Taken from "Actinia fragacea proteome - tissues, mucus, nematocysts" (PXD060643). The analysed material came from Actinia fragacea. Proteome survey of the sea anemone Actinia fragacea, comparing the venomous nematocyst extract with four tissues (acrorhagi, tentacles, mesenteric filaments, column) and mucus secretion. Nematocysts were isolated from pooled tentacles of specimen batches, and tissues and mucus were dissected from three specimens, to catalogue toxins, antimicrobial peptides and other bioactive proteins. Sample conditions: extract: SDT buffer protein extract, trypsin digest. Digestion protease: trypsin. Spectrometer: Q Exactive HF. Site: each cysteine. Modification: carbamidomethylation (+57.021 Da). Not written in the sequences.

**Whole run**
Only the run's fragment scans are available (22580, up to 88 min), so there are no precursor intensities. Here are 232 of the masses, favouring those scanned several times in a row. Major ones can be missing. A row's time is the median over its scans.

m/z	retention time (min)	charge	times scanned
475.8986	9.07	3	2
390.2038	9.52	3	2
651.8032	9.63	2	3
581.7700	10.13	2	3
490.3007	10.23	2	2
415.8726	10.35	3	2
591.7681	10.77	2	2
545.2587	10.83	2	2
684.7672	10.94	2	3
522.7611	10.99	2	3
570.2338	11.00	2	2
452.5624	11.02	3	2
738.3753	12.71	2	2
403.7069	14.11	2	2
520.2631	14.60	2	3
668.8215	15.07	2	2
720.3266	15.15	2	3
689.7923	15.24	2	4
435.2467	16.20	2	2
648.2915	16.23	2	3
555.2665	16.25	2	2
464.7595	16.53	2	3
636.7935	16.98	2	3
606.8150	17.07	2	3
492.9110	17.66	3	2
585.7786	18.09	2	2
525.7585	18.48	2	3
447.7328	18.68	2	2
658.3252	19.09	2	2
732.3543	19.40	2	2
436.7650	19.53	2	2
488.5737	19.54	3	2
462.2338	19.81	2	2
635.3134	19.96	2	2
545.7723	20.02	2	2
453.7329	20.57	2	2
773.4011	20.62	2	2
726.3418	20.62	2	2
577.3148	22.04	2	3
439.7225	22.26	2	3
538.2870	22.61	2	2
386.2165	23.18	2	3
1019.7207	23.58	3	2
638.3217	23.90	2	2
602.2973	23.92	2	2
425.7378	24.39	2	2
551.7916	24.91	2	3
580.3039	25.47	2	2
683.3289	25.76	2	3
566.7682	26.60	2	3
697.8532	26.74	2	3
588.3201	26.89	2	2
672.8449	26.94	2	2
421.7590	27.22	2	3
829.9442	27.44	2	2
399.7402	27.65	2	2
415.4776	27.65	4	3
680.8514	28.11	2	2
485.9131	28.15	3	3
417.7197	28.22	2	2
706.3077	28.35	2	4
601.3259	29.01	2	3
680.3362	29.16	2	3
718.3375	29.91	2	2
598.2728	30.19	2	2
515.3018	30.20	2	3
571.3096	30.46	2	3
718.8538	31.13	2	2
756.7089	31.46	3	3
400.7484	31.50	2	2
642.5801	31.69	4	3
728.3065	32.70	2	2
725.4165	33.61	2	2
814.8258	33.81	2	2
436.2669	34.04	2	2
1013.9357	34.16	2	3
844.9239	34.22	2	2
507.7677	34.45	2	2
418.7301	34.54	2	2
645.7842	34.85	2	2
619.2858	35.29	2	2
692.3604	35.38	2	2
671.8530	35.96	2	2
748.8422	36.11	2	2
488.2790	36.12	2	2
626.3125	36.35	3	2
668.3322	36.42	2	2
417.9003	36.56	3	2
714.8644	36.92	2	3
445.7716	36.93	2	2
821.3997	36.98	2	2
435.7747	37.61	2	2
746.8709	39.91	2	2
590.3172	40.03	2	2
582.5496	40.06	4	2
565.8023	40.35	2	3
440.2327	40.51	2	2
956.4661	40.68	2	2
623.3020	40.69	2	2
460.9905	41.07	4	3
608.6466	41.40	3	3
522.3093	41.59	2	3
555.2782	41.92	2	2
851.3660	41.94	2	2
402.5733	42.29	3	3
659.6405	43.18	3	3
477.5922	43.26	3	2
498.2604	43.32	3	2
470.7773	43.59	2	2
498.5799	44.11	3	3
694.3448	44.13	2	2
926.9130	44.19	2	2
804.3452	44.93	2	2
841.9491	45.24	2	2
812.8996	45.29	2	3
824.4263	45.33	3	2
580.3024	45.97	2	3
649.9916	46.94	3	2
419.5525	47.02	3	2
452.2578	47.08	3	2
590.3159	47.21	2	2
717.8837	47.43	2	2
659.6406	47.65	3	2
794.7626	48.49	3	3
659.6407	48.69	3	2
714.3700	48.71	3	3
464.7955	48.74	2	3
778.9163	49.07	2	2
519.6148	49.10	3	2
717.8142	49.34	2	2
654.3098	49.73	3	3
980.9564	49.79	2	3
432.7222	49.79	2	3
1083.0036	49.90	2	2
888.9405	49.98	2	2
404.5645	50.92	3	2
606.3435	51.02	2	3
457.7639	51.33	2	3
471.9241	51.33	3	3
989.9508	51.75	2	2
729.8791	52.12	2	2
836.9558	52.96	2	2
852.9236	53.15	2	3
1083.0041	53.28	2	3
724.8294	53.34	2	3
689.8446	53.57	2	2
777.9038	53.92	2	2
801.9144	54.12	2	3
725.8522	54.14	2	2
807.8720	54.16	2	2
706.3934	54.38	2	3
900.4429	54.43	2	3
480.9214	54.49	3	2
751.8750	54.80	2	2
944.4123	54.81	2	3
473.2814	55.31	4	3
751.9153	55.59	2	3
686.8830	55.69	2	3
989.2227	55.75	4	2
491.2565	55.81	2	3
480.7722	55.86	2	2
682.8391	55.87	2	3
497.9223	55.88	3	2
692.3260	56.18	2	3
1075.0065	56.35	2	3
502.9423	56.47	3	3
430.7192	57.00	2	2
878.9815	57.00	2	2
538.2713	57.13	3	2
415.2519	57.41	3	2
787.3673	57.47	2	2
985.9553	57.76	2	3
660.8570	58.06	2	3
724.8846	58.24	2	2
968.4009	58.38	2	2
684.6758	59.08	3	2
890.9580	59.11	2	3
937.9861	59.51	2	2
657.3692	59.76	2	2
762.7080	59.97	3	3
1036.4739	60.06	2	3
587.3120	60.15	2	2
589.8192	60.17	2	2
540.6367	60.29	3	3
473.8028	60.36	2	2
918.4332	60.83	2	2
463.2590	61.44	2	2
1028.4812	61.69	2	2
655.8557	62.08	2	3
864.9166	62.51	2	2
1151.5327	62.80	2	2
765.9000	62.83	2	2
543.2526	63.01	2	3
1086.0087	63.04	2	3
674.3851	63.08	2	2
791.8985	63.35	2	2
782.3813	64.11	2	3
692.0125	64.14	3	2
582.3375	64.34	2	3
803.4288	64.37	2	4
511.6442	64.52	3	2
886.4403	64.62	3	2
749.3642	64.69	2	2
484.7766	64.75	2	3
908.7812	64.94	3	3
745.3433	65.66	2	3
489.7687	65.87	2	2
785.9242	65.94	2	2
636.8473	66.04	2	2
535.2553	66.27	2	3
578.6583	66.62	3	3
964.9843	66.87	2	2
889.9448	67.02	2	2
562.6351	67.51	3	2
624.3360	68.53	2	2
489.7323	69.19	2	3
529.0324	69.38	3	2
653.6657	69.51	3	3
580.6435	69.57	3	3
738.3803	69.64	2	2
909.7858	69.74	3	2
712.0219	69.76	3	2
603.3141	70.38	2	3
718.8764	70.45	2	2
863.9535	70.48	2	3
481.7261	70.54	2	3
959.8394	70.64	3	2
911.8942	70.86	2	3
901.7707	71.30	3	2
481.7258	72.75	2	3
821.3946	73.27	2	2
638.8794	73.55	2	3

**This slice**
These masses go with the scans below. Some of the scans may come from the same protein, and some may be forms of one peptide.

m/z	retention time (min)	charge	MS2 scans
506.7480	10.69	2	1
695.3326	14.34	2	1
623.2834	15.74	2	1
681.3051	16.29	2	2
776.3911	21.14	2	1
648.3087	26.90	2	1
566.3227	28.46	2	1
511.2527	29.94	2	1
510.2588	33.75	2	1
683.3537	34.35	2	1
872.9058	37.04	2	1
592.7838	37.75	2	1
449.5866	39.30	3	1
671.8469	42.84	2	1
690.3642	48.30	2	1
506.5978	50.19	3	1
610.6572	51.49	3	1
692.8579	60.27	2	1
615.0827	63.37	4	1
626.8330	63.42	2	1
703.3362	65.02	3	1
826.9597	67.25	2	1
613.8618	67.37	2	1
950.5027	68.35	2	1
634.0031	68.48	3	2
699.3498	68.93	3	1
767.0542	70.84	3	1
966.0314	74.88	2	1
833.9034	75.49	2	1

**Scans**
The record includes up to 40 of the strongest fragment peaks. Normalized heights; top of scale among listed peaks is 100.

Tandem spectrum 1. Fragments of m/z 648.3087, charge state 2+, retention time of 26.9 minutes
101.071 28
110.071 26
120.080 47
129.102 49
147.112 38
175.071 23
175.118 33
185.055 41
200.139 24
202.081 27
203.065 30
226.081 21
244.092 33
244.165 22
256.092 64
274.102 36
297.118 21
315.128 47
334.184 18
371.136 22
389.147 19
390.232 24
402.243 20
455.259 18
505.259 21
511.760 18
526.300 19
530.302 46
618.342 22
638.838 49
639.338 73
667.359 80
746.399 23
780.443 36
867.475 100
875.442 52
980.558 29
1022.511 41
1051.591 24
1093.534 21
Peak assignments: 147.11 is y1; 390.23 is y3; 505.26 is y4; 618.34 is y5; 746.40 is y6; 875.44 is y7; 1022.51 is y8; 511.76 is y8++; 203.07 is b2; 274.10 is b3; 129.10 is y1-H2O; 185.06 is b2-H2O; 256.09 is b3-H2O; 175.07 is a2; 101.07 is imm Q; 120.08 is imm F
Best candidate: DSAFEQLDKDK
ID confidence: near certain
Alternative assignments: none
From: Calcium-binding protein LPS1-alpha-like (LOC116299632, A0A6P8IDD9, Actinia tenebrosa)

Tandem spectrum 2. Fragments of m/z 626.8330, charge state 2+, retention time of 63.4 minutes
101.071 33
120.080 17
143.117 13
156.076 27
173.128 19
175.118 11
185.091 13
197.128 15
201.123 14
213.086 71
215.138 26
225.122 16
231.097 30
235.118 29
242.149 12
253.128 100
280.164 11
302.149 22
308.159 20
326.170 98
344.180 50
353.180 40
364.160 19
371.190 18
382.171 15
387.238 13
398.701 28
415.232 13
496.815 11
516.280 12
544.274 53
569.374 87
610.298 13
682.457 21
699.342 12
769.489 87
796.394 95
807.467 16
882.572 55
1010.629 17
Peak assignments: 156.08 is y1; 253.13 is y2; 382.17 is y3; 699.34 is y6; 796.39 is y7; 398.70 is y7++; 231.10 is b2; 344.18 is b3; 235.12 is y2-H2O; 364.16 is y3-H2O; 213.09 is b2-H2O; 326.17 is b3-H2O; 197.13 is int(TL-H2O); 215.14 is int(TL); 302.15 is int(PGF); 415.23 is int(LPGF); 544.27 is int(PGFIE); 120.08 is imm F
Best candidate: ETLLPGFIEPH
ID confidence: near certain
Alternative assignments: none
From: Protein LONG AFTER FAR-RED 3-like (LOC116297822, A0A6P8I2F3, Actinia tenebrosa)

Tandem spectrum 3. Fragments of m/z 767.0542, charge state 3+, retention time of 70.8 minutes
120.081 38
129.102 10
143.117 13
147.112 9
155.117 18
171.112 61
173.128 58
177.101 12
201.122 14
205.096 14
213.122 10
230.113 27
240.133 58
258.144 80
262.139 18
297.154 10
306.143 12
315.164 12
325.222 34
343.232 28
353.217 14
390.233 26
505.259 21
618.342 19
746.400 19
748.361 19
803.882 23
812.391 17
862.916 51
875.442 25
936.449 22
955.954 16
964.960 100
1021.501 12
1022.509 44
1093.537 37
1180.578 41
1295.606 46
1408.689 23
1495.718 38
Relative to scan 1, this peptide measures about 1003.54 Da heavier. Recurring here: that scan's y1, y3, y4, y5, y6, y7 and y8.
Peak assignments: 147.11 is y1; 262.14 is y2; 390.23 is y3; 505.26 is y4; 618.34 is y5; 746.40 is y6; 875.44 is y7; 1022.51 is y8; 1093.54 is y9; 1180.58 is y10; 1295.61 is y11; 1408.69 is y12; 1495.72 is y13; 748.36 is y13++; 812.39 is y14++; 862.92 is y15++; 936.45 is y16++; 964.96 is y17++; 1021.50 is y18++; 171.11 is b2; 258.14 is b3; 129.10 is y1-H2O; 803.88 is y14-NH3++; 955.95 is y17-H2O++; 240.13 is b3-H2O; 353.22 is b4-H2O; 143.12 is a2; 173.13 is int(SI-CO); 177.10 is int(GF-CO); 201.12 is int(SI); 205.10 is int(GF); 230.11 is int(TQ); 306.14 is int(GFT); 315.16 is int(GSIG); 120.08 is imm F
Best candidate: LGSIGFTQSLDSAFEQLDKDK
ID confidence: near certain
Alternative assignments: none
From: Calcium-binding protein LPS1-alpha-like (LOC116299632, A0A6P8IDD9, Actinia tenebrosa)

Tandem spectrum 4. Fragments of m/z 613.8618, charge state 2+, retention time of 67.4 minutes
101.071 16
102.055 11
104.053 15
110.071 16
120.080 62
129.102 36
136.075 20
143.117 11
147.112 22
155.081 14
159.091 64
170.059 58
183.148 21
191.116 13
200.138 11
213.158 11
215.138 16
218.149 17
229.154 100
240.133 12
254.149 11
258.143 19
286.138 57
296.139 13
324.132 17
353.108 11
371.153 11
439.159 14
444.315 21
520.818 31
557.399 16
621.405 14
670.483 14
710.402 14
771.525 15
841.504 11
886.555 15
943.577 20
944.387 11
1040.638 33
Peak assignments: 147.11 is y1; 218.15 is y2; 444.32 is y4; 557.40 is y5; 670.48 is y6; 771.53 is y7; 886.56 is y8; 943.58 is y9; 1040.64 is y10; 520.82 is y10++; 129.10 is y1-H2O; 200.14 is y2-H2O; 371.15 is int(PGDT); 159.09 is imm W
Best candidate: WPGDTIILLAK
ID confidence: near certain
Alternative assignments: none
From: Uncharacterized protein LOC116293578 (LOC116293578, A0A6P8HWC7, Actinia tenebrosa)

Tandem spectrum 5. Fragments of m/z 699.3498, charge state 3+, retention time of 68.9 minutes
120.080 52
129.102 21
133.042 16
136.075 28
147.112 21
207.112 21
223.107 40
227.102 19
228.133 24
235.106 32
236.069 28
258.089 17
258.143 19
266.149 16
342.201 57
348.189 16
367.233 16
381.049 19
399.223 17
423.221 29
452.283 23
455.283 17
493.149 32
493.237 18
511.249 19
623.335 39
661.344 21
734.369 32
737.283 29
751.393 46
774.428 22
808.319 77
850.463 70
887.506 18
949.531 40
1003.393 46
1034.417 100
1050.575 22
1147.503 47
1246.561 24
Peak assignments: 147.11 is y1; 423.22 is y3; 623.34 is y5; 751.39 is y6; 850.46 is y7; 949.53 is y8; 737.28 is b6; 808.32 is b7; 1034.42 is b9; 1147.50 is b10; 1246.56 is b11; 129.10 is y1-H2O; 258.14 is y2-H2O; 734.37 is y6-NH3; 223.11 is a2; 207.11 is int(FS-CO); 227.10 is int(PE); 228.13 is int(VQ); 235.11 is int(FS); 342.20 is int(EIV); 348.19 is int(SLF); 120.08 is imm F; 136.08 is imm Y
Best candidate: SYFSHDAPEIVVQSLFEK
ID confidence: near certain
Alternative assignments: none
From: Calcium-binding protein LPS1-alpha-like (LOC116299632, A0A6P8IDD9, Actinia tenebrosa)

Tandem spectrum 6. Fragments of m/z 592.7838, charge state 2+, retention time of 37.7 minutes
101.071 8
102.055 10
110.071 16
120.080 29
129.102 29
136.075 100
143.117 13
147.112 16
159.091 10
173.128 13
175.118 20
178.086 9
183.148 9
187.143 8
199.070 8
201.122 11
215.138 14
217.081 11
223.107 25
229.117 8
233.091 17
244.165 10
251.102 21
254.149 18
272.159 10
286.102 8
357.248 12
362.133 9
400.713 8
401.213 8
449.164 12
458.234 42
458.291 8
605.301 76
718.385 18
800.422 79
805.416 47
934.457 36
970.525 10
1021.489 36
Peak assignments: 175.12 is y1; 401.21 is y3; 458.23 is y4; 605.30 is y5; 718.39 is y6; 805.42 is y7; 934.46 is y8; 1021.49 is y9; 251.10 is b2; 233.09 is b2-H2O; 362.13 is b3-H2O; 449.16 is b4-H2O; 223.11 is a2; 173.13 is int(SI-CO); 199.07 is int(SE-H2O); 201.12 is int(SI); 217.08 is int(SE); 102.06 is imm E; 120.08 is imm F; 136.08 is imm Y
Best candidate: YSESIFGPER
ID confidence: near certain
Alternative assignments: none
From: Protein LONG AFTER FAR-RED 3-like (LOC116297822, A0A6P8I2F3, Actinia tenebrosa)

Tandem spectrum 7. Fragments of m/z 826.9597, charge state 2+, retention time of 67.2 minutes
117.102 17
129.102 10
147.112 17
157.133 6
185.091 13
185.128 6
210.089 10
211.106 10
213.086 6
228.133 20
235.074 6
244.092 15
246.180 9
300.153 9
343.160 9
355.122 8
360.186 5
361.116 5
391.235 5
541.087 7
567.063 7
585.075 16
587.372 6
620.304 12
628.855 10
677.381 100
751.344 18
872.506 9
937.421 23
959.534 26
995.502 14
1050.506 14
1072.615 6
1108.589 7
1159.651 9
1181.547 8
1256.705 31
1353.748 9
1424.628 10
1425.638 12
Peak assignments: 147.11 is y1; 246.18 is y2; 587.37 is y5; 872.51 is y8; 959.53 is y9; 1072.62 is y10; 1159.65 is y11; 1256.71 is y12; 628.86 is y12++; 1353.75 is y13; 677.38 is y13++; 185.13 is b2; 300.15 is b3; 129.10 is y1-H2O; 157.13 is a2; 185.09 is int(PS); 213.09 is int(DP)
Best candidate: IADPPSISGLDLDIVK
ID confidence: near certain
Alternative assignments: none
From: Splicing factor 3A subunit 1 (LOC116294800, A0A6P8HPL6, Actinia tenebrosa)

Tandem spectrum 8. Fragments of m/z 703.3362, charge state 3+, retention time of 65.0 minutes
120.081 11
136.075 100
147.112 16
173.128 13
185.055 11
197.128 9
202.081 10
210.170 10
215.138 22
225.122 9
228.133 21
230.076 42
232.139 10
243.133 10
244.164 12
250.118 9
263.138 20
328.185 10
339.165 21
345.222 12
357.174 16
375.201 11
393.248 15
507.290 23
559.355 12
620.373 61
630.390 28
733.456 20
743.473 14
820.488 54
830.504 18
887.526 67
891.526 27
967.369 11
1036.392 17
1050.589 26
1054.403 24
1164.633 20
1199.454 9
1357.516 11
Peak assignments: 147.11 is y1; 393.25 is y3; 197.13 is y3++; 507.29 is y4; 620.37 is y5; 733.46 is y6; 820.49 is y7; 891.53 is y8; 230.08 is b2; 967.37 is b8; 1054.40 is b9; 1036.39 is b9-H2O; 1199.45 is b10-H2O; 1357.52 is b12-H2O; 202.08 is a2; 228.13 is int(NI); 339.17 is int(INE-H2O); 357.17 is int(INE); 375.20 is int(LNF); 120.08 is imm F; 136.08 is imm Y
Best candidate: DNINEHEDSYASILNFVK
ID confidence: near certain
Alternative assignments: none
From: Apoptosis inhibitor 5-like (LOC116306819, A0A6P8J5X7, Actinia tenebrosa)

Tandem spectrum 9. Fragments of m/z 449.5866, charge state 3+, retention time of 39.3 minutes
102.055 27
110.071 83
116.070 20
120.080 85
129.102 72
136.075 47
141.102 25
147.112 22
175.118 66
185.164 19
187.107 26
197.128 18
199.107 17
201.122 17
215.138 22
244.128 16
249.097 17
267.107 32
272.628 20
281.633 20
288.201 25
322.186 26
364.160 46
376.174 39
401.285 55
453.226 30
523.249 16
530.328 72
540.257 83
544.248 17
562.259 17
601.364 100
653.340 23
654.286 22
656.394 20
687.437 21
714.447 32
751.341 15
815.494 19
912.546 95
Peak assignments: 175.12 is y1; 288.20 is y2; 401.29 is y3; 530.33 is y4; 601.36 is y5; 714.45 is y6; 815.49 is y7; 912.55 is y8; 141.10 is a2; 364.16 is int(PEH); 562.26 is int(PEHPT); 102.06 is imm E; 110.07 is imm H
Best candidate: APEHPTIAEILR
ID confidence: near certain
Alternative assignments: none
From: Splicing factor 3A subunit 1 (LOC116294800, A0A6P8HPL6, Actinia tenebrosa)

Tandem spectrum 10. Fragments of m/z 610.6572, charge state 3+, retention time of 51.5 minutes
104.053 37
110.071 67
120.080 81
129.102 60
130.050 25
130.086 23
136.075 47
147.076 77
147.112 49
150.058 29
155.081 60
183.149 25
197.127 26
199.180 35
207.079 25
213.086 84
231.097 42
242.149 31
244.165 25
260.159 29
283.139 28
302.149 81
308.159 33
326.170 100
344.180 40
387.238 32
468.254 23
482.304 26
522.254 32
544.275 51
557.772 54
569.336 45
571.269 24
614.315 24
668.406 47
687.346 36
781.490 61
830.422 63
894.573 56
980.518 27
Against scan 2, the neutral mass is about 577.30 Da heavier. The peaks in common include that scan's b2 and b3. Moved by the same mass, divided by the ion's charge: scan 2's y2 to 830.42 (y7 here), y7++ to 687.35 (y12++ here).
Peak assignments: 147.08 is y1; 260.16 is y2; 468.25 is y4; 830.42 is y7; 687.35 is y12++; 231.10 is b2; 344.18 is b3; 130.05 is y1-NH3; 242.15 is y2-H2O; 213.09 is b2-H2O; 326.17 is b3-H2O; 302.15 is int(PGF); 544.28 is int(PGFIE); 571.27 is int(PHQHA); 110.07 is imm H; 120.08 is imm F
Best candidate: ETLLPGFIEPHQHAIQ
ID confidence: very likely
Alternative assignments: none
From: Protein LONG AFTER FAR-RED 3-like (LOC116297822, A0A6P8I2F3, Actinia tenebrosa)

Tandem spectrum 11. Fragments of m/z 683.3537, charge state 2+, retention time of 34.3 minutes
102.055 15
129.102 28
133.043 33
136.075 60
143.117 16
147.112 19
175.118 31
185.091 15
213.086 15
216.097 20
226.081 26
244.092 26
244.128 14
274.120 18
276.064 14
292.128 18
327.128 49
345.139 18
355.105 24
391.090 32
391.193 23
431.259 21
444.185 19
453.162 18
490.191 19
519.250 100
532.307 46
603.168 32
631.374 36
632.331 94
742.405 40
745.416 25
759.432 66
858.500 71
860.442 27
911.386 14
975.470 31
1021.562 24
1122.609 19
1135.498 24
Peak assignments: 147.11 is y1; 431.26 is y4; 532.31 is y5; 631.37 is y6; 759.43 is y7; 858.50 is y8; 1021.56 is y9; 1122.61 is y10; 244.09 is b2; 345.14 is b3; 129.10 is y1-H2O; 742.41 is y7-NH3; 226.08 is b2-H2O; 327.13 is b3-H2O; 490.19 is b4-H2O; 102.06 is a1; 216.10 is a2; 391.19 is int(YVQ); 136.08 is imm Y
Best candidate: ENTYVQVTGNLK
ID confidence: near certain
Alternative assignments: none
From: Replication protein A 32 kDa subunit-like (LOC116303746, A0A6P8ISI1, Actinia tenebrosa)

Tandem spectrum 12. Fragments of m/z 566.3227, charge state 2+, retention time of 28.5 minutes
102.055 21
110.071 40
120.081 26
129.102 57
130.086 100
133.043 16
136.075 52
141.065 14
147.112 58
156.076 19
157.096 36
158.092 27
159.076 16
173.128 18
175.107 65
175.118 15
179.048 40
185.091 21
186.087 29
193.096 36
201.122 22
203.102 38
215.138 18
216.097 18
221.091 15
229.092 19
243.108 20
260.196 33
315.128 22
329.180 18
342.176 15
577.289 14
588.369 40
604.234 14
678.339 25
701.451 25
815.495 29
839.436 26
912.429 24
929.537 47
Peak assignments: 147.11 is y1; 260.20 is y2; 588.37 is y5; 701.45 is y6; 815.50 is y7; 929.54 is y8; 203.10 is b2; 129.10 is y1-H2O; 130.09 is y1-NH3; 185.09 is b2-H2O; 175.11 is a2; 329.18 is int(INT); 342.18 is int(NNI)
Best candidate: TTNNINTIIK
ID confidence: near certain
Alternative assignments: none
From: Apoptosis inhibitor 5-like (LOC116306819, A0A6P8J5X7, Actinia tenebrosa)

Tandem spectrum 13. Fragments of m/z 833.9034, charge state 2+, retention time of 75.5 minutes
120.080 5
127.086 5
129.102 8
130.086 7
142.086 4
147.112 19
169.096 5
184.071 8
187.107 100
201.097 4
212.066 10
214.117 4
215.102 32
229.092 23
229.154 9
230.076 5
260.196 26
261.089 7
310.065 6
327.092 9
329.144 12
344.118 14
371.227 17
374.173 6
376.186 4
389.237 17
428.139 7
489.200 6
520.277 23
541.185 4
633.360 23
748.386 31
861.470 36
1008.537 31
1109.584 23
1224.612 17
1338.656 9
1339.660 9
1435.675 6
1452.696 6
Peak assignments: 147.11 is y1; 260.20 is y2; 389.24 is y3; 520.28 is y4; 633.36 is y5; 748.39 is y6; 861.47 is y7; 1008.54 is y8; 1109.58 is y9; 1224.61 is y10; 1338.66 is y11; 1452.70 is y12; 215.10 is b2; 329.14 is b3; 129.10 is y1-H2O; 130.09 is y1-NH3; 371.23 is y3-H2O; 1435.68 is y12-NH3; 541.19 is b5-NH3; 187.11 is a2; 201.10 is int(NN-CO); 214.12 is int(VN); 229.09 is int(NN); 230.08 is int(ND); 261.09 is int(ME); 344.12 is int(NND); 374.17 is int(LME); 376.19 is int(FLD); 489.20 is int(DLME); 120.08 is imm F; 1339.66 is y11 isotope
Best candidate: DVNNDTFLDLMELK
ID confidence: near certain
Alternative assignments: none
From: EF-hand domain-containing protein D2-like (LOC116296524, A0A6P8HVH6, Actinia tenebrosa)

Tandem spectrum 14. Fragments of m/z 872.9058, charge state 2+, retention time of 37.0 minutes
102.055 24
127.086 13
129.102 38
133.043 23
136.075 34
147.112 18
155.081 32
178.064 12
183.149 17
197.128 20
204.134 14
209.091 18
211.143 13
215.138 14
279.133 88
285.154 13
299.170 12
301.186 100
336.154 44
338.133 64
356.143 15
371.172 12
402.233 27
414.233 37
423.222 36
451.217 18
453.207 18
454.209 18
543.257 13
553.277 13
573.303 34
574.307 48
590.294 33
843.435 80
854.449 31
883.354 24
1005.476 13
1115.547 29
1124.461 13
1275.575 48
Peak assignments: 147.11 is y1; 204.13 is y2; 301.19 is y3; 402.23 is y4; 590.29 is y6; 843.44 is y9; 1115.55 is y12; 1275.58 is y13; 356.14 is b3; 129.10 is y1-H2O; 209.09 is b2-H2O; 338.13 is b3-H2O; 451.22 is b4-H2O; 883.35 is b8-H2O; 102.06 is a1; 127.09 is int(PG-CO); 155.08 is int(PG); 543.26 is int(PGVGMT); 133.04 is imm C(cam)
Best candidate: EPEICGNTPGVGMTPGK selected as M+1
ID confidence: near certain
Alternative assignments: none
From: Replication protein A 32 kDa subunit-like (LOC116303746, A0A6P8ISI1, Actinia tenebrosa)

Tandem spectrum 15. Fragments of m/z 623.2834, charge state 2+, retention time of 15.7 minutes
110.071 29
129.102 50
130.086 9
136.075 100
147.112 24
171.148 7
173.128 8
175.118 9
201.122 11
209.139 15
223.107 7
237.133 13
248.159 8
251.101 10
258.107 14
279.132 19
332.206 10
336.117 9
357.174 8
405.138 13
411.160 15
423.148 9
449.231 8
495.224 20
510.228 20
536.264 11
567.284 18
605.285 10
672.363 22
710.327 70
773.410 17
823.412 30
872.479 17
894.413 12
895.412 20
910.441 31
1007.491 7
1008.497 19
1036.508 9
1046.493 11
Peak assignments: 147.11 is y1; 248.16 is y2; 449.23 is y4; 536.26 is y5; 710.33 is y7; 823.41 is y8; 910.44 is y9; 336.12 is b3; 423.15 is b4; 129.10 is y1-H2O; 130.09 is y1-NH3; 605.29 is y6-H2O; 405.14 is b4-H2O; 173.13 is int(SL-CO); 201.12 is int(SL); 223.11 is int(YS-CO); 251.10 is int(YS); 136.08 is imm Y
Best candidate: GDYSLSSSSNTK
ID confidence: near certain
Alternative assignments: none
From: Receptor-type tyrosine-protein phosphatase epsilon-like (LOC116292611, A0A6P8HLJ3, Actinia tenebrosa)

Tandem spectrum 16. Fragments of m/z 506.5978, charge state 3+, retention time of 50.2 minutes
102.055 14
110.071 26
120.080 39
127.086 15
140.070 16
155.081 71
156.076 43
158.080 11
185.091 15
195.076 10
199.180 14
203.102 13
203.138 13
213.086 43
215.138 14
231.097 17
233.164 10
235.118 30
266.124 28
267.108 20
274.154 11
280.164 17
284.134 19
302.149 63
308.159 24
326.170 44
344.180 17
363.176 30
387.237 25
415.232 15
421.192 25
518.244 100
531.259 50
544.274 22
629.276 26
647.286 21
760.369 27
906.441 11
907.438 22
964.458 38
Against scan 2, the neutral mass is about 265.12 Da heavier. The peaks in common include scan 2's b2, b3 and y1. Moved by the same mass, divided by the ion's charge: scan 2's y2 to 518.24 (y4 here), y3 to 647.29 (y5 here), y6 to 964.46 (y8 here), y7++ to 531.26 (y9++ here).
Peak assignments: 156.08 is y1; 284.13 is y2; 421.19 is y3; 518.24 is y4; 647.29 is y5; 760.37 is y6; 907.44 is y7; 964.46 is y8; 531.26 is y9++; 231.10 is b2; 344.18 is b3; 266.12 is y2-H2O; 267.11 is y2-NH3; 629.28 is y5-H2O; 213.09 is b2-H2O; 326.17 is b3-H2O; 102.06 is a1; 203.10 is a2; 127.09 is int(PG-CO); 155.08 is int(PG); 215.14 is int(TL); 235.12 is int(PH); 302.15 is int(PGF); 363.18 is int(PHQ); 415.23 is int(LPGF); 544.27 is int(PGFIE); 110.07 is imm H; 120.08 is imm F
Best candidate: ETLLPGFIEPHQH
ID confidence: near certain
Alternative assignments: none
From: Protein LONG AFTER FAR-RED 3-like (LOC116297822, A0A6P8I2F3, Actinia tenebrosa)

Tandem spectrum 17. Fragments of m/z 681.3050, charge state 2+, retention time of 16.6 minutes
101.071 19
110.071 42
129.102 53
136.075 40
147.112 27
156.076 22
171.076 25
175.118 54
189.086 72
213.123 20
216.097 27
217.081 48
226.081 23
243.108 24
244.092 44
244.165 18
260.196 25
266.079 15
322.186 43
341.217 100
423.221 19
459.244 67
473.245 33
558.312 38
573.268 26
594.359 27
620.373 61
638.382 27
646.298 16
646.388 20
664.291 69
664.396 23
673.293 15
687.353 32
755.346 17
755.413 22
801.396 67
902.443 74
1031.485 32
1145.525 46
Peak assignments: 175.12 is y1; 322.19 is y2; 459.24 is y3; 558.31 is y4; 687.35 is y5; 801.40 is y6; 902.44 is y7; 1031.49 is y8; 1145.53 is y9; 573.27 is y9++; 217.08 is b2; 189.09 is a2; 216.10 is int(TN); 226.08 is int(EN-H2O); 244.09 is int(EN); 110.07 is imm H
Best candidate: SENETNEVHFR
ID confidence: near certain
Alternative assignments: none
From: Elongin-C (LOC116298834, A0A6P8IC78, Actinia tenebrosa)

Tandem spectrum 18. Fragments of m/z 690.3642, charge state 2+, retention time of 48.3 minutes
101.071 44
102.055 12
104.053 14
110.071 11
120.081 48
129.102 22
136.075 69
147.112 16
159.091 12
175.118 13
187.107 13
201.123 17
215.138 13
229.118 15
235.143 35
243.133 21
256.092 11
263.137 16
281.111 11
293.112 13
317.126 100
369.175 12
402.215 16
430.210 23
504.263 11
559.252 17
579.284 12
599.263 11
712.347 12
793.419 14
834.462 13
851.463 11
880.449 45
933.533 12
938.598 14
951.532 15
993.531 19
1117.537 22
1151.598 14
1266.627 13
Peak assignments: 175.12 is y1; 579.28 is y4; 793.42 is y6; 880.45 is y7; 993.53 is y8; 1151.60 is y10; 1266.63 is y11; 229.12 is b2; 369.18 is b4-H2O; 201.12 is a2; 101.07 is imm Q; 102.06 is imm E; 120.08 is imm F
Best candidate: IDGTLSTIEFQR
ID confidence: near certain
Alternative assignments: none
From: Charged multivesicular body protein 4b-like (LOC116300389, A0A6P8IEC3, Actinia tenebrosa)

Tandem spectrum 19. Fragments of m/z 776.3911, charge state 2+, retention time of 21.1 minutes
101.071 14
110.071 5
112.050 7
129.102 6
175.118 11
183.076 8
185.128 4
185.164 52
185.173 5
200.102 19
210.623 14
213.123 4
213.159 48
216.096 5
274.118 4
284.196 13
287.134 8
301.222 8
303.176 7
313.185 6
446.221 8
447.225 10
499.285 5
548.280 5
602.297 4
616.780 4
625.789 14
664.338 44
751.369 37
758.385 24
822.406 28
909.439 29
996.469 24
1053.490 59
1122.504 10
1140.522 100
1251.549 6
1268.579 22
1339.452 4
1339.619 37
Peak assignments: 175.12 is y1; 303.18 is y3; 664.34 is y6; 751.37 is y7; 822.41 is y8; 909.44 is y9; 996.47 is y10; 1053.49 is y11; 1140.52 is y12; 1268.58 is y13; 1339.62 is y14; 213.16 is b2; 284.20 is b3; 499.29 is b5; 446.22 is y9-H2O++; 1122.50 is y12-H2O; 1251.55 is y13-NH3; 625.79 is y13-H2O++; 185.16 is a2; 185.13 is int(IA); 200.10 is int(AQ); 216.10 is int(QS); 287.13 is int(AQS); 313.19 is int(IAQ); 101.07 is imm Q
Best candidate: VIAQSGSSASPYTGAR
ID confidence: near certain
Alternative assignments: none
From: Carboxylic ester hydrolase (LOC116299093, A0A6P8I6I9, Actinia tenebrosa)

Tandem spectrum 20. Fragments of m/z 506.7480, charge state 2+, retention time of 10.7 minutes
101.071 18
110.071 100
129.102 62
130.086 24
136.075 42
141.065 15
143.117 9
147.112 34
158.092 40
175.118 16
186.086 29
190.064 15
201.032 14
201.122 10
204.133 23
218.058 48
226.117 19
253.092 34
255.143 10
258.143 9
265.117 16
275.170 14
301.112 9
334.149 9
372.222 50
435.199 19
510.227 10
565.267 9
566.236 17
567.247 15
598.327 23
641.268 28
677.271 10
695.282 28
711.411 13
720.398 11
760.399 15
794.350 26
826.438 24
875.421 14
Peak assignments: 147.11 is y1; 204.13 is y2; 275.17 is y3; 372.22 is y4; 760.40 is y8; 875.42 is y9; 253.09 is b2; 510.23 is b5; 641.27 is b6; 129.10 is y1-H2O; 130.09 is y1-NH3; 258.14 is y3-NH3; 334.15 is b3-H2O; 435.20 is b4-H2O; 201.12 is int(VT); 226.12 is int(PAG); 110.07 is imm H
Best candidate: HDVTGMPAGK
ID confidence: near certain
Alternative assignments: none
From: Splicing factor 3A subunit 1 (LOC116294800, A0A6P8HPL6, Actinia tenebrosa)

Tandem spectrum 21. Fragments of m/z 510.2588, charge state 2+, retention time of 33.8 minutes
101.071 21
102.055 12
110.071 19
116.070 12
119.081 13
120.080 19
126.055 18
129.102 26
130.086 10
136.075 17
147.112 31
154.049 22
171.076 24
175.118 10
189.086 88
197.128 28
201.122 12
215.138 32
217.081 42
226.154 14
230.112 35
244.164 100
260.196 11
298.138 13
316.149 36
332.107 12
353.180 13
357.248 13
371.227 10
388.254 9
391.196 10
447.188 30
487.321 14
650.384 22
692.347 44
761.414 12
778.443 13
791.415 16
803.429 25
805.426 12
Peak assignments: 147.11 is y1; 388.25 is y3; 803.43 is y7; 217.08 is b2; 332.11 is b3; 129.10 is y1-H2O; 130.09 is y1-NH3; 371.23 is y3-NH3; 189.09 is a2; 101.07 is imm Q
Best candidate: TDDSGRLQK
ID confidence: very likely
Alternative assignments: none
From: Calcium-binding protein LPS1-alpha-like (LOC116299632, A0A6P8IDD9, Actinia tenebrosa)

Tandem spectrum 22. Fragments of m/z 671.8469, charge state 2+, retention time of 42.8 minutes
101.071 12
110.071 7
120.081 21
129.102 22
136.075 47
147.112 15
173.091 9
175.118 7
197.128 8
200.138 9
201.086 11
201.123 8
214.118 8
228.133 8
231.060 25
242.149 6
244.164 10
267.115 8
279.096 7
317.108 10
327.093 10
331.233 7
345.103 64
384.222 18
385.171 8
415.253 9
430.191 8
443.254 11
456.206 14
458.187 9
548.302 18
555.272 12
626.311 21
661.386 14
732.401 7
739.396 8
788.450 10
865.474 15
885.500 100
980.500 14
Peak assignments: 147.11 is y1; 331.23 is y3; 788.45 is y8; 885.50 is y9; 443.25 is y9++; 231.06 is b2; 345.10 is b3; 458.19 is b4; 129.10 is y1-H2O; 548.30 is y11-NH3++; 327.09 is b3-H2O; 317.11 is a3; 430.19 is a4; 173.09 is int(AE-CO); 200.14 is int(NL-CO); 201.09 is int(AE); 228.13 is int(NL); 242.15 is int(AVA); 385.17 is int(PSAE); 456.21 is int(PSAEA); 555.27 is int(PSAEAV)
Best candidate: DDNLPSAEAVAIK
ID confidence: near certain
Alternative assignments: none
From: Protein LONG AFTER FAR-RED 3-like (LOC116297822, A0A6P8I2F3, Actinia tenebrosa)

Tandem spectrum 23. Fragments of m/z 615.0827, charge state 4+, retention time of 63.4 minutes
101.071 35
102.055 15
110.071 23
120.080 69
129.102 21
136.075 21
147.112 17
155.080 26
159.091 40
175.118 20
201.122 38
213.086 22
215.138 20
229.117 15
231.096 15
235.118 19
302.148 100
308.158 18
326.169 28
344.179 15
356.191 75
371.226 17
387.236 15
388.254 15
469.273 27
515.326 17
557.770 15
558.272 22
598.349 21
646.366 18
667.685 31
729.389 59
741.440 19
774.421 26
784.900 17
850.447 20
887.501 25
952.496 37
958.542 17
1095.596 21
Relative to scan 10, the neutral mass is about 627.35 Da heavier. Recurring here: that scan's b2 and b3. Moved by the same mass: that scan's y1 to 774.42 (y6 here), y2 to 887.50 (y7 here), y4 to 1095.60 (y9 here).
Peak assignments: 175.12 is y1; 515.33 is y4; 646.37 is y5; 774.42 is y6; 887.50 is y7; 958.54 is y8; 1095.60 is y9; 729.39 is y12++; 850.45 is y14++; 952.50 is y16++; 667.69 is y17+++; 231.10 is b2; 344.18 is b3; 784.90 is y13-H2O++; 213.09 is b2-H2O; 326.17 is b3-H2O; 102.06 is a1; 155.08 is int(PG); 215.14 is int(TL); 235.12 is int(PH); 302.15 is int(PGF); 101.07 is imm Q; 110.07 is imm H; 120.08 is imm F
Best candidate: ETLLPGFIEPHQHAIQMILNR
ID confidence: near certain
Alternative assignments: none
From: Protein LONG AFTER FAR-RED 3-like (LOC116297822, A0A6P8I2F3, Actinia tenebrosa)

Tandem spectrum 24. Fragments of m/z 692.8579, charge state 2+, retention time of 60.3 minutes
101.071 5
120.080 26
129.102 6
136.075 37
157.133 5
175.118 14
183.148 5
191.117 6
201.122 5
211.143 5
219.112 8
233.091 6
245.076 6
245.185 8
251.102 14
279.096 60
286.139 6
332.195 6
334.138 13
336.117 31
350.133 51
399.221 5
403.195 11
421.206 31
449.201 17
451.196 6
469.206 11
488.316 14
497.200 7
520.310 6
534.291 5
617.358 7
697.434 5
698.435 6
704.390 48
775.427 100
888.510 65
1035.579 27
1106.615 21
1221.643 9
Peak assignments: 175.12 is y1; 488.32 is y4; 617.36 is y5; 704.39 is y6; 775.43 is y7; 888.51 is y8; 1035.58 is y9; 1106.62 is y10; 1221.64 is y11; 279.10 is b2; 350.13 is b3; 497.20 is b4; 251.10 is a2; 469.21 is a4; 191.12 is int(AF-CO); 201.12 is int(SL); 219.11 is int(AF); 332.20 is int(AFL); 334.14 is int(DAF); 120.08 is imm F; 136.08 is imm Y
Best candidate: YDAFLASESLIR
ID confidence: near certain
Alternative assignments: none
From: Ribosomal protein (LOC116298102, A0A6P8IAQ9, Actinia tenebrosa)

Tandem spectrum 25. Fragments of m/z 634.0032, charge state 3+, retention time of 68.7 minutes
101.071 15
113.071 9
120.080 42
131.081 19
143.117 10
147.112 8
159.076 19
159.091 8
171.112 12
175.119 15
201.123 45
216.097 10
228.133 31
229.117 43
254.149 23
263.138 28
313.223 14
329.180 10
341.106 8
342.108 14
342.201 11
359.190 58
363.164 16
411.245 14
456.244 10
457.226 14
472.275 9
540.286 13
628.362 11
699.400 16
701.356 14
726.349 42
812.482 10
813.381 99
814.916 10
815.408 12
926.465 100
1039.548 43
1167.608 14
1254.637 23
Peak assignments: 175.12 is y1; 411.25 is y3; 540.29 is y4; 726.35 is y6; 813.38 is y7; 926.47 is y8; 1039.55 is y9; 1167.61 is y10; 1254.64 is y11; 701.36 is y12++; 814.92 is y15++; 159.08 is b2; 329.18 is b4; 254.15 is b3-H2O; 131.08 is a2; 143.12 is int(IG-CO); 171.11 is int(IG); 201.12 is int(LS); 216.10 is int(SQ); 228.13 is int(IGG); 363.16 is int(FSQ); 101.07 is imm Q; 120.08 is imm F
Best candidate: GTIGGIFSQILSGEEHVR
ID confidence: near certain
Alternative assignments: none
From: Apoptosis inhibitor 5-like (LOC116306819, A0A6P8J5X7, Actinia tenebrosa)

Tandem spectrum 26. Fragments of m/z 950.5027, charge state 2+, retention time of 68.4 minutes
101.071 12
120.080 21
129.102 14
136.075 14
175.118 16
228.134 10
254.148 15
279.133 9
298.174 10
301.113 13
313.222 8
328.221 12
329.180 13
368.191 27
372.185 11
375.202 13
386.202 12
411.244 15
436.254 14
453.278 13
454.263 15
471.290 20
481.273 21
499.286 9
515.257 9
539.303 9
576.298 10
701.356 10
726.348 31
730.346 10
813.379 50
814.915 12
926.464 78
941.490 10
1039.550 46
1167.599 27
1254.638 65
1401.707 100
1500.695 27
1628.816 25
The same neutral mass as scan 25, at another charge and at about the same time. Shared peaks include scan 25's y6, y7, y8, y9, y10, y11, y12++ and y15++.
Peak assignments: 175.12 is y1; 411.24 is y3; 726.35 is y6; 813.38 is y7; 926.46 is y8; 1039.55 is y9; 1167.60 is y10; 1254.64 is y11; 1401.71 is y12; 701.36 is y12++; 814.92 is y15++; 329.18 is b4; 386.20 is b5; 499.29 is b6; 254.15 is b3-H2O; 368.19 is b5-H2O; 481.27 is b6-H2O; 471.29 is a6; 941.49 is precursor-H2O++; 228.13 is int(IGG); 375.20 is int(GGIF); 101.07 is imm Q; 120.08 is imm F
Best candidate: GTIGGIFSQILSGEEHVR
ID confidence: near certain
Alternative assignments: none
From: Apoptosis inhibitor 5-like (LOC116306819, A0A6P8J5X7, Actinia tenebrosa)

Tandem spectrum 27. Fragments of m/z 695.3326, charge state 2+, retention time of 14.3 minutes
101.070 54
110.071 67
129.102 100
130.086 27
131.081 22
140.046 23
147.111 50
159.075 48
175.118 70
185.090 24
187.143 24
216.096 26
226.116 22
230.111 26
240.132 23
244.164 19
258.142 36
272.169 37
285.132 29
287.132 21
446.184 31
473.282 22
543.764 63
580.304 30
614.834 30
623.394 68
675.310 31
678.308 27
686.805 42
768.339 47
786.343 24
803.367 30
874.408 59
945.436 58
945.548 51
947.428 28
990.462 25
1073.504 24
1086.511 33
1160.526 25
Peak assignments: 175.12 is y1; 675.31 is y5; 803.37 is y6; 874.41 is y7; 945.44 is y8; 1073.50 is y9; 1160.53 is y10; 159.08 is b2; 230.11 is b3; 1086.51 is b11; 287.13 is y2-NH3; 786.34 is y6-NH3; 131.08 is a2; 686.81 is precursor-NH3++; 101.07 is imm Q; 110.07 is imm H
Best candidate: SAASQAAQSHFER
ID confidence: near certain
Alternative assignments: none
From: Cleavage and polyadenylation specificity factor subunit 6-like isoform X1 (LOC116300745, A0A6P8IFR0, Actinia tenebrosa)

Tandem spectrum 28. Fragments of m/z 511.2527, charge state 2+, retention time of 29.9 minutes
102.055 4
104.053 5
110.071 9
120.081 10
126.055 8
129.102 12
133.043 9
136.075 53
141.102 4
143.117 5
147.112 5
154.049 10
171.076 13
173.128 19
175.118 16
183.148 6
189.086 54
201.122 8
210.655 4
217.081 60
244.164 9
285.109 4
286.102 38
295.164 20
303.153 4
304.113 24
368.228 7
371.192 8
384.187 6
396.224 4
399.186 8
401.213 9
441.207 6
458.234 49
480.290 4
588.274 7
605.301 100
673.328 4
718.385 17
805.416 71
Against scan 6, the neutral mass is about 163.06 Da lighter. Shared peaks include that scan's y1, y3, y4, y5, y6 and y7.
Peak assignments: 175.12 is y1; 401.21 is y3; 458.23 is y4; 605.30 is y5; 303.15 is y5++; 718.39 is y6; 805.42 is y7; 217.08 is b2; 304.11 is b3; 384.19 is y3-NH3; 441.21 is y4-NH3; 588.27 is y5-NH3; 286.10 is b3-H2O; 399.19 is b4-H2O; 189.09 is a2; 173.13 is int(SI-CO); 201.12 is int(SI); 102.06 is imm E; 120.08 is imm F
Best candidate: SESIFGPER
ID confidence: near certain
Alternative assignments: none
From: Protein LONG AFTER FAR-RED 3-like (LOC116297822, A0A6P8I2F3, Actinia tenebrosa)

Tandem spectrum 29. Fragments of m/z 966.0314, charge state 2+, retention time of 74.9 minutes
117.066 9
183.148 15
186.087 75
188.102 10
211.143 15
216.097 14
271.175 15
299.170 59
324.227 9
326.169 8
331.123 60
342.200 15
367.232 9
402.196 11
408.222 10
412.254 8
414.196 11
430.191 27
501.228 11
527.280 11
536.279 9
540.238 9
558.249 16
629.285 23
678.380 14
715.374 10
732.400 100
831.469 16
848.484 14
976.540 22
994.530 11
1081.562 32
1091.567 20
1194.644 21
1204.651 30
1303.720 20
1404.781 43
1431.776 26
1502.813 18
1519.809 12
Peak assignments: 408.22 is y3; 536.28 is y4; 732.40 is y6; 831.47 is y7; 994.53 is y8; 1081.56 is y9; 1194.64 is y10; 1404.78 is y12; 1519.81 is y13; 186.09 is b2; 299.17 is b3; 412.25 is b4; 527.28 is b5; 715.37 is y6-NH3; 271.18 is a3; 183.15 is int(PI-CO); 211.14 is int(PI); 324.23 is int(PII); 326.17 is int(LDP); 342.20 is int(ILD)
Best candidate: ANILDPIISYVPVQNFK
ID confidence: near certain
Alternative assignments: none
From: Dynein axonemal intermediate chain 4 (LOC116303703, A0A6P8IQF8, Actinia tenebrosa)

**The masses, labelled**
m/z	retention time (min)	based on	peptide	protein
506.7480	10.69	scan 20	HDVTGMPAGK	Splicing factor 3A subunit 1 (A0A6P8HPL6)
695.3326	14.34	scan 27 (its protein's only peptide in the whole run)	SAASQAAQSHFER	Cleavage and polyadenylation specificity factor subunit 6-like isoform X1 (A0A6P8IFR0) (rests on one peptide)
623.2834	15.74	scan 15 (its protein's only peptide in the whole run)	GDYSLSSSSNTK	Receptor-type tyrosine-protein phosphatase epsilon-like (A0A6P8HLJ3) (rests on one peptide)
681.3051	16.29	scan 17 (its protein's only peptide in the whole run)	SENETNEVHFR	Elongin-C (A0A6P8IC78) (rests on one peptide)
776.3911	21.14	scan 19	VIAQSGSSASPYTGAR	Carboxylic ester hydrolase (A0A6P8I6I9)
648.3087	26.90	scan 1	DSAFEQLDKDK	Calcium-binding protein LPS1-alpha-like (A0A6P8IDD9)
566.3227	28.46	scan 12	TTNNINTIIK	Apoptosis inhibitor 5-like (A0A6P8J5X7)
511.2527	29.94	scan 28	SESIFGPER	Protein LONG AFTER FAR-RED 3-like (A0A6P8I2F3)
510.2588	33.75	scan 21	TDDSGRLQK	Calcium-binding protein LPS1-alpha-like (A0A6P8IDD9)
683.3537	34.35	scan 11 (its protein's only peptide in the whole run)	ENTYVQVTGNLK	Replication protein A 32 kDa subunit-like (A0A6P8ISI1) (rests on one peptide)
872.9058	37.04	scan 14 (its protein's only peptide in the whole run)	EPEICGNTPGVGMTPGK selected as M+1	Replication protein A 32 kDa subunit-like (A0A6P8ISI1) (rests on one peptide)
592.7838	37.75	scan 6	YSESIFGPER	Protein LONG AFTER FAR-RED 3-like (A0A6P8I2F3)
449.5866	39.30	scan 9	APEHPTIAEILR	Splicing factor 3A subunit 1 (A0A6P8HPL6)
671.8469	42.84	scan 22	DDNLPSAEAVAIK	Protein LONG AFTER FAR-RED 3-like (A0A6P8I2F3)
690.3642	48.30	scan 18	IDGTLSTIEFQR	Charged multivesicular body protein 4b-like (A0A6P8IEC3)
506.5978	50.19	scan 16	ETLLPGFIEPHQH	Protein LONG AFTER FAR-RED 3-like (A0A6P8I2F3)
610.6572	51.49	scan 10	ETLLPGFIEPHQHAIQ	Protein LONG AFTER FAR-RED 3-like (A0A6P8I2F3)
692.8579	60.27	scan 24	YDAFLASESLIR	Ribosomal protein (A0A6P8IAQ9)
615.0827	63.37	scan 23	ETLLPGFIEPHQHAIQMILNR	Protein LONG AFTER FAR-RED 3-like (A0A6P8I2F3)
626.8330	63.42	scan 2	ETLLPGFIEPH	Protein LONG AFTER FAR-RED 3-like (A0A6P8I2F3)
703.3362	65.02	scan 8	DNINEHEDSYASILNFVK	Apoptosis inhibitor 5-like (A0A6P8J5X7)
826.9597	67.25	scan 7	IADPPSISGLDLDIVK	Splicing factor 3A subunit 1 (A0A6P8HPL6)
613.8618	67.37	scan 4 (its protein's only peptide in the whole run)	WPGDTIILLAK	Uncharacterized protein LOC116293578 (A0A6P8HWC7) (rests on one peptide)
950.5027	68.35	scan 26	GTIGGIFSQILSGEEHVR	Apoptosis inhibitor 5-like (A0A6P8J5X7)
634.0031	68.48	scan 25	GTIGGIFSQILSGEEHVR	Apoptosis inhibitor 5-like (A0A6P8J5X7)
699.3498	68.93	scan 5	SYFSHDAPEIVVQSLFEK	Calcium-binding protein LPS1-alpha-like (A0A6P8IDD9)
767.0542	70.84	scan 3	LGSIGFTQSLDSAFEQLDKDK	Calcium-binding protein LPS1-alpha-like (A0A6P8IDD9)
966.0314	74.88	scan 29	ANILDPIISYVPVQNFK	Dynein axonemal intermediate chain 4 (A0A6P8IQF8)
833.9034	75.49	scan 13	DVNNDTFLDLMELK	EF-hand domain-containing protein D2-like (A0A6P8HVH6)

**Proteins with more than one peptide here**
- Scans 1, 3, 5 and 21: 4 peptides of Calcium-binding protein LPS1-alpha-like (LOC116299632, A0A6P8IDD9, Actinia tenebrosa). These scans cover residues 6-23, 121-141 and 169-177 of its 453 residues.
- Scans 2, 6, 10, 16, 22, 23 and 28: 7 peptides of Protein LONG AFTER FAR-RED 3-like (LOC116297822, A0A6P8I2F3, Actinia tenebrosa). These scans cover residues 17-29, 59-79 and 433-442 of its 570 residues.
- Scans 7, 9 and 20: 3 peptides of Splicing factor 3A subunit 1 (LOC116294800, A0A6P8HPL6, Actinia tenebrosa). These scans cover residues 130-145, 523-534 and 706-715 of its 754 residues.
- Scans 8, 12, 25 and 26: 3 peptides of Apoptosis inhibitor 5-like (LOC116306819, A0A6P8J5X7, Actinia tenebrosa). These scans cover residues 19-36, 133-150 and 413-422 of its 547 residues.
- Scans 11 and 14: 2 peptides of Replication protein A 32 kDa subunit-like (LOC116303746, A0A6P8ISI1, Actinia tenebrosa). These scans cover residues 133-144 and 184-200 of its 292 residues.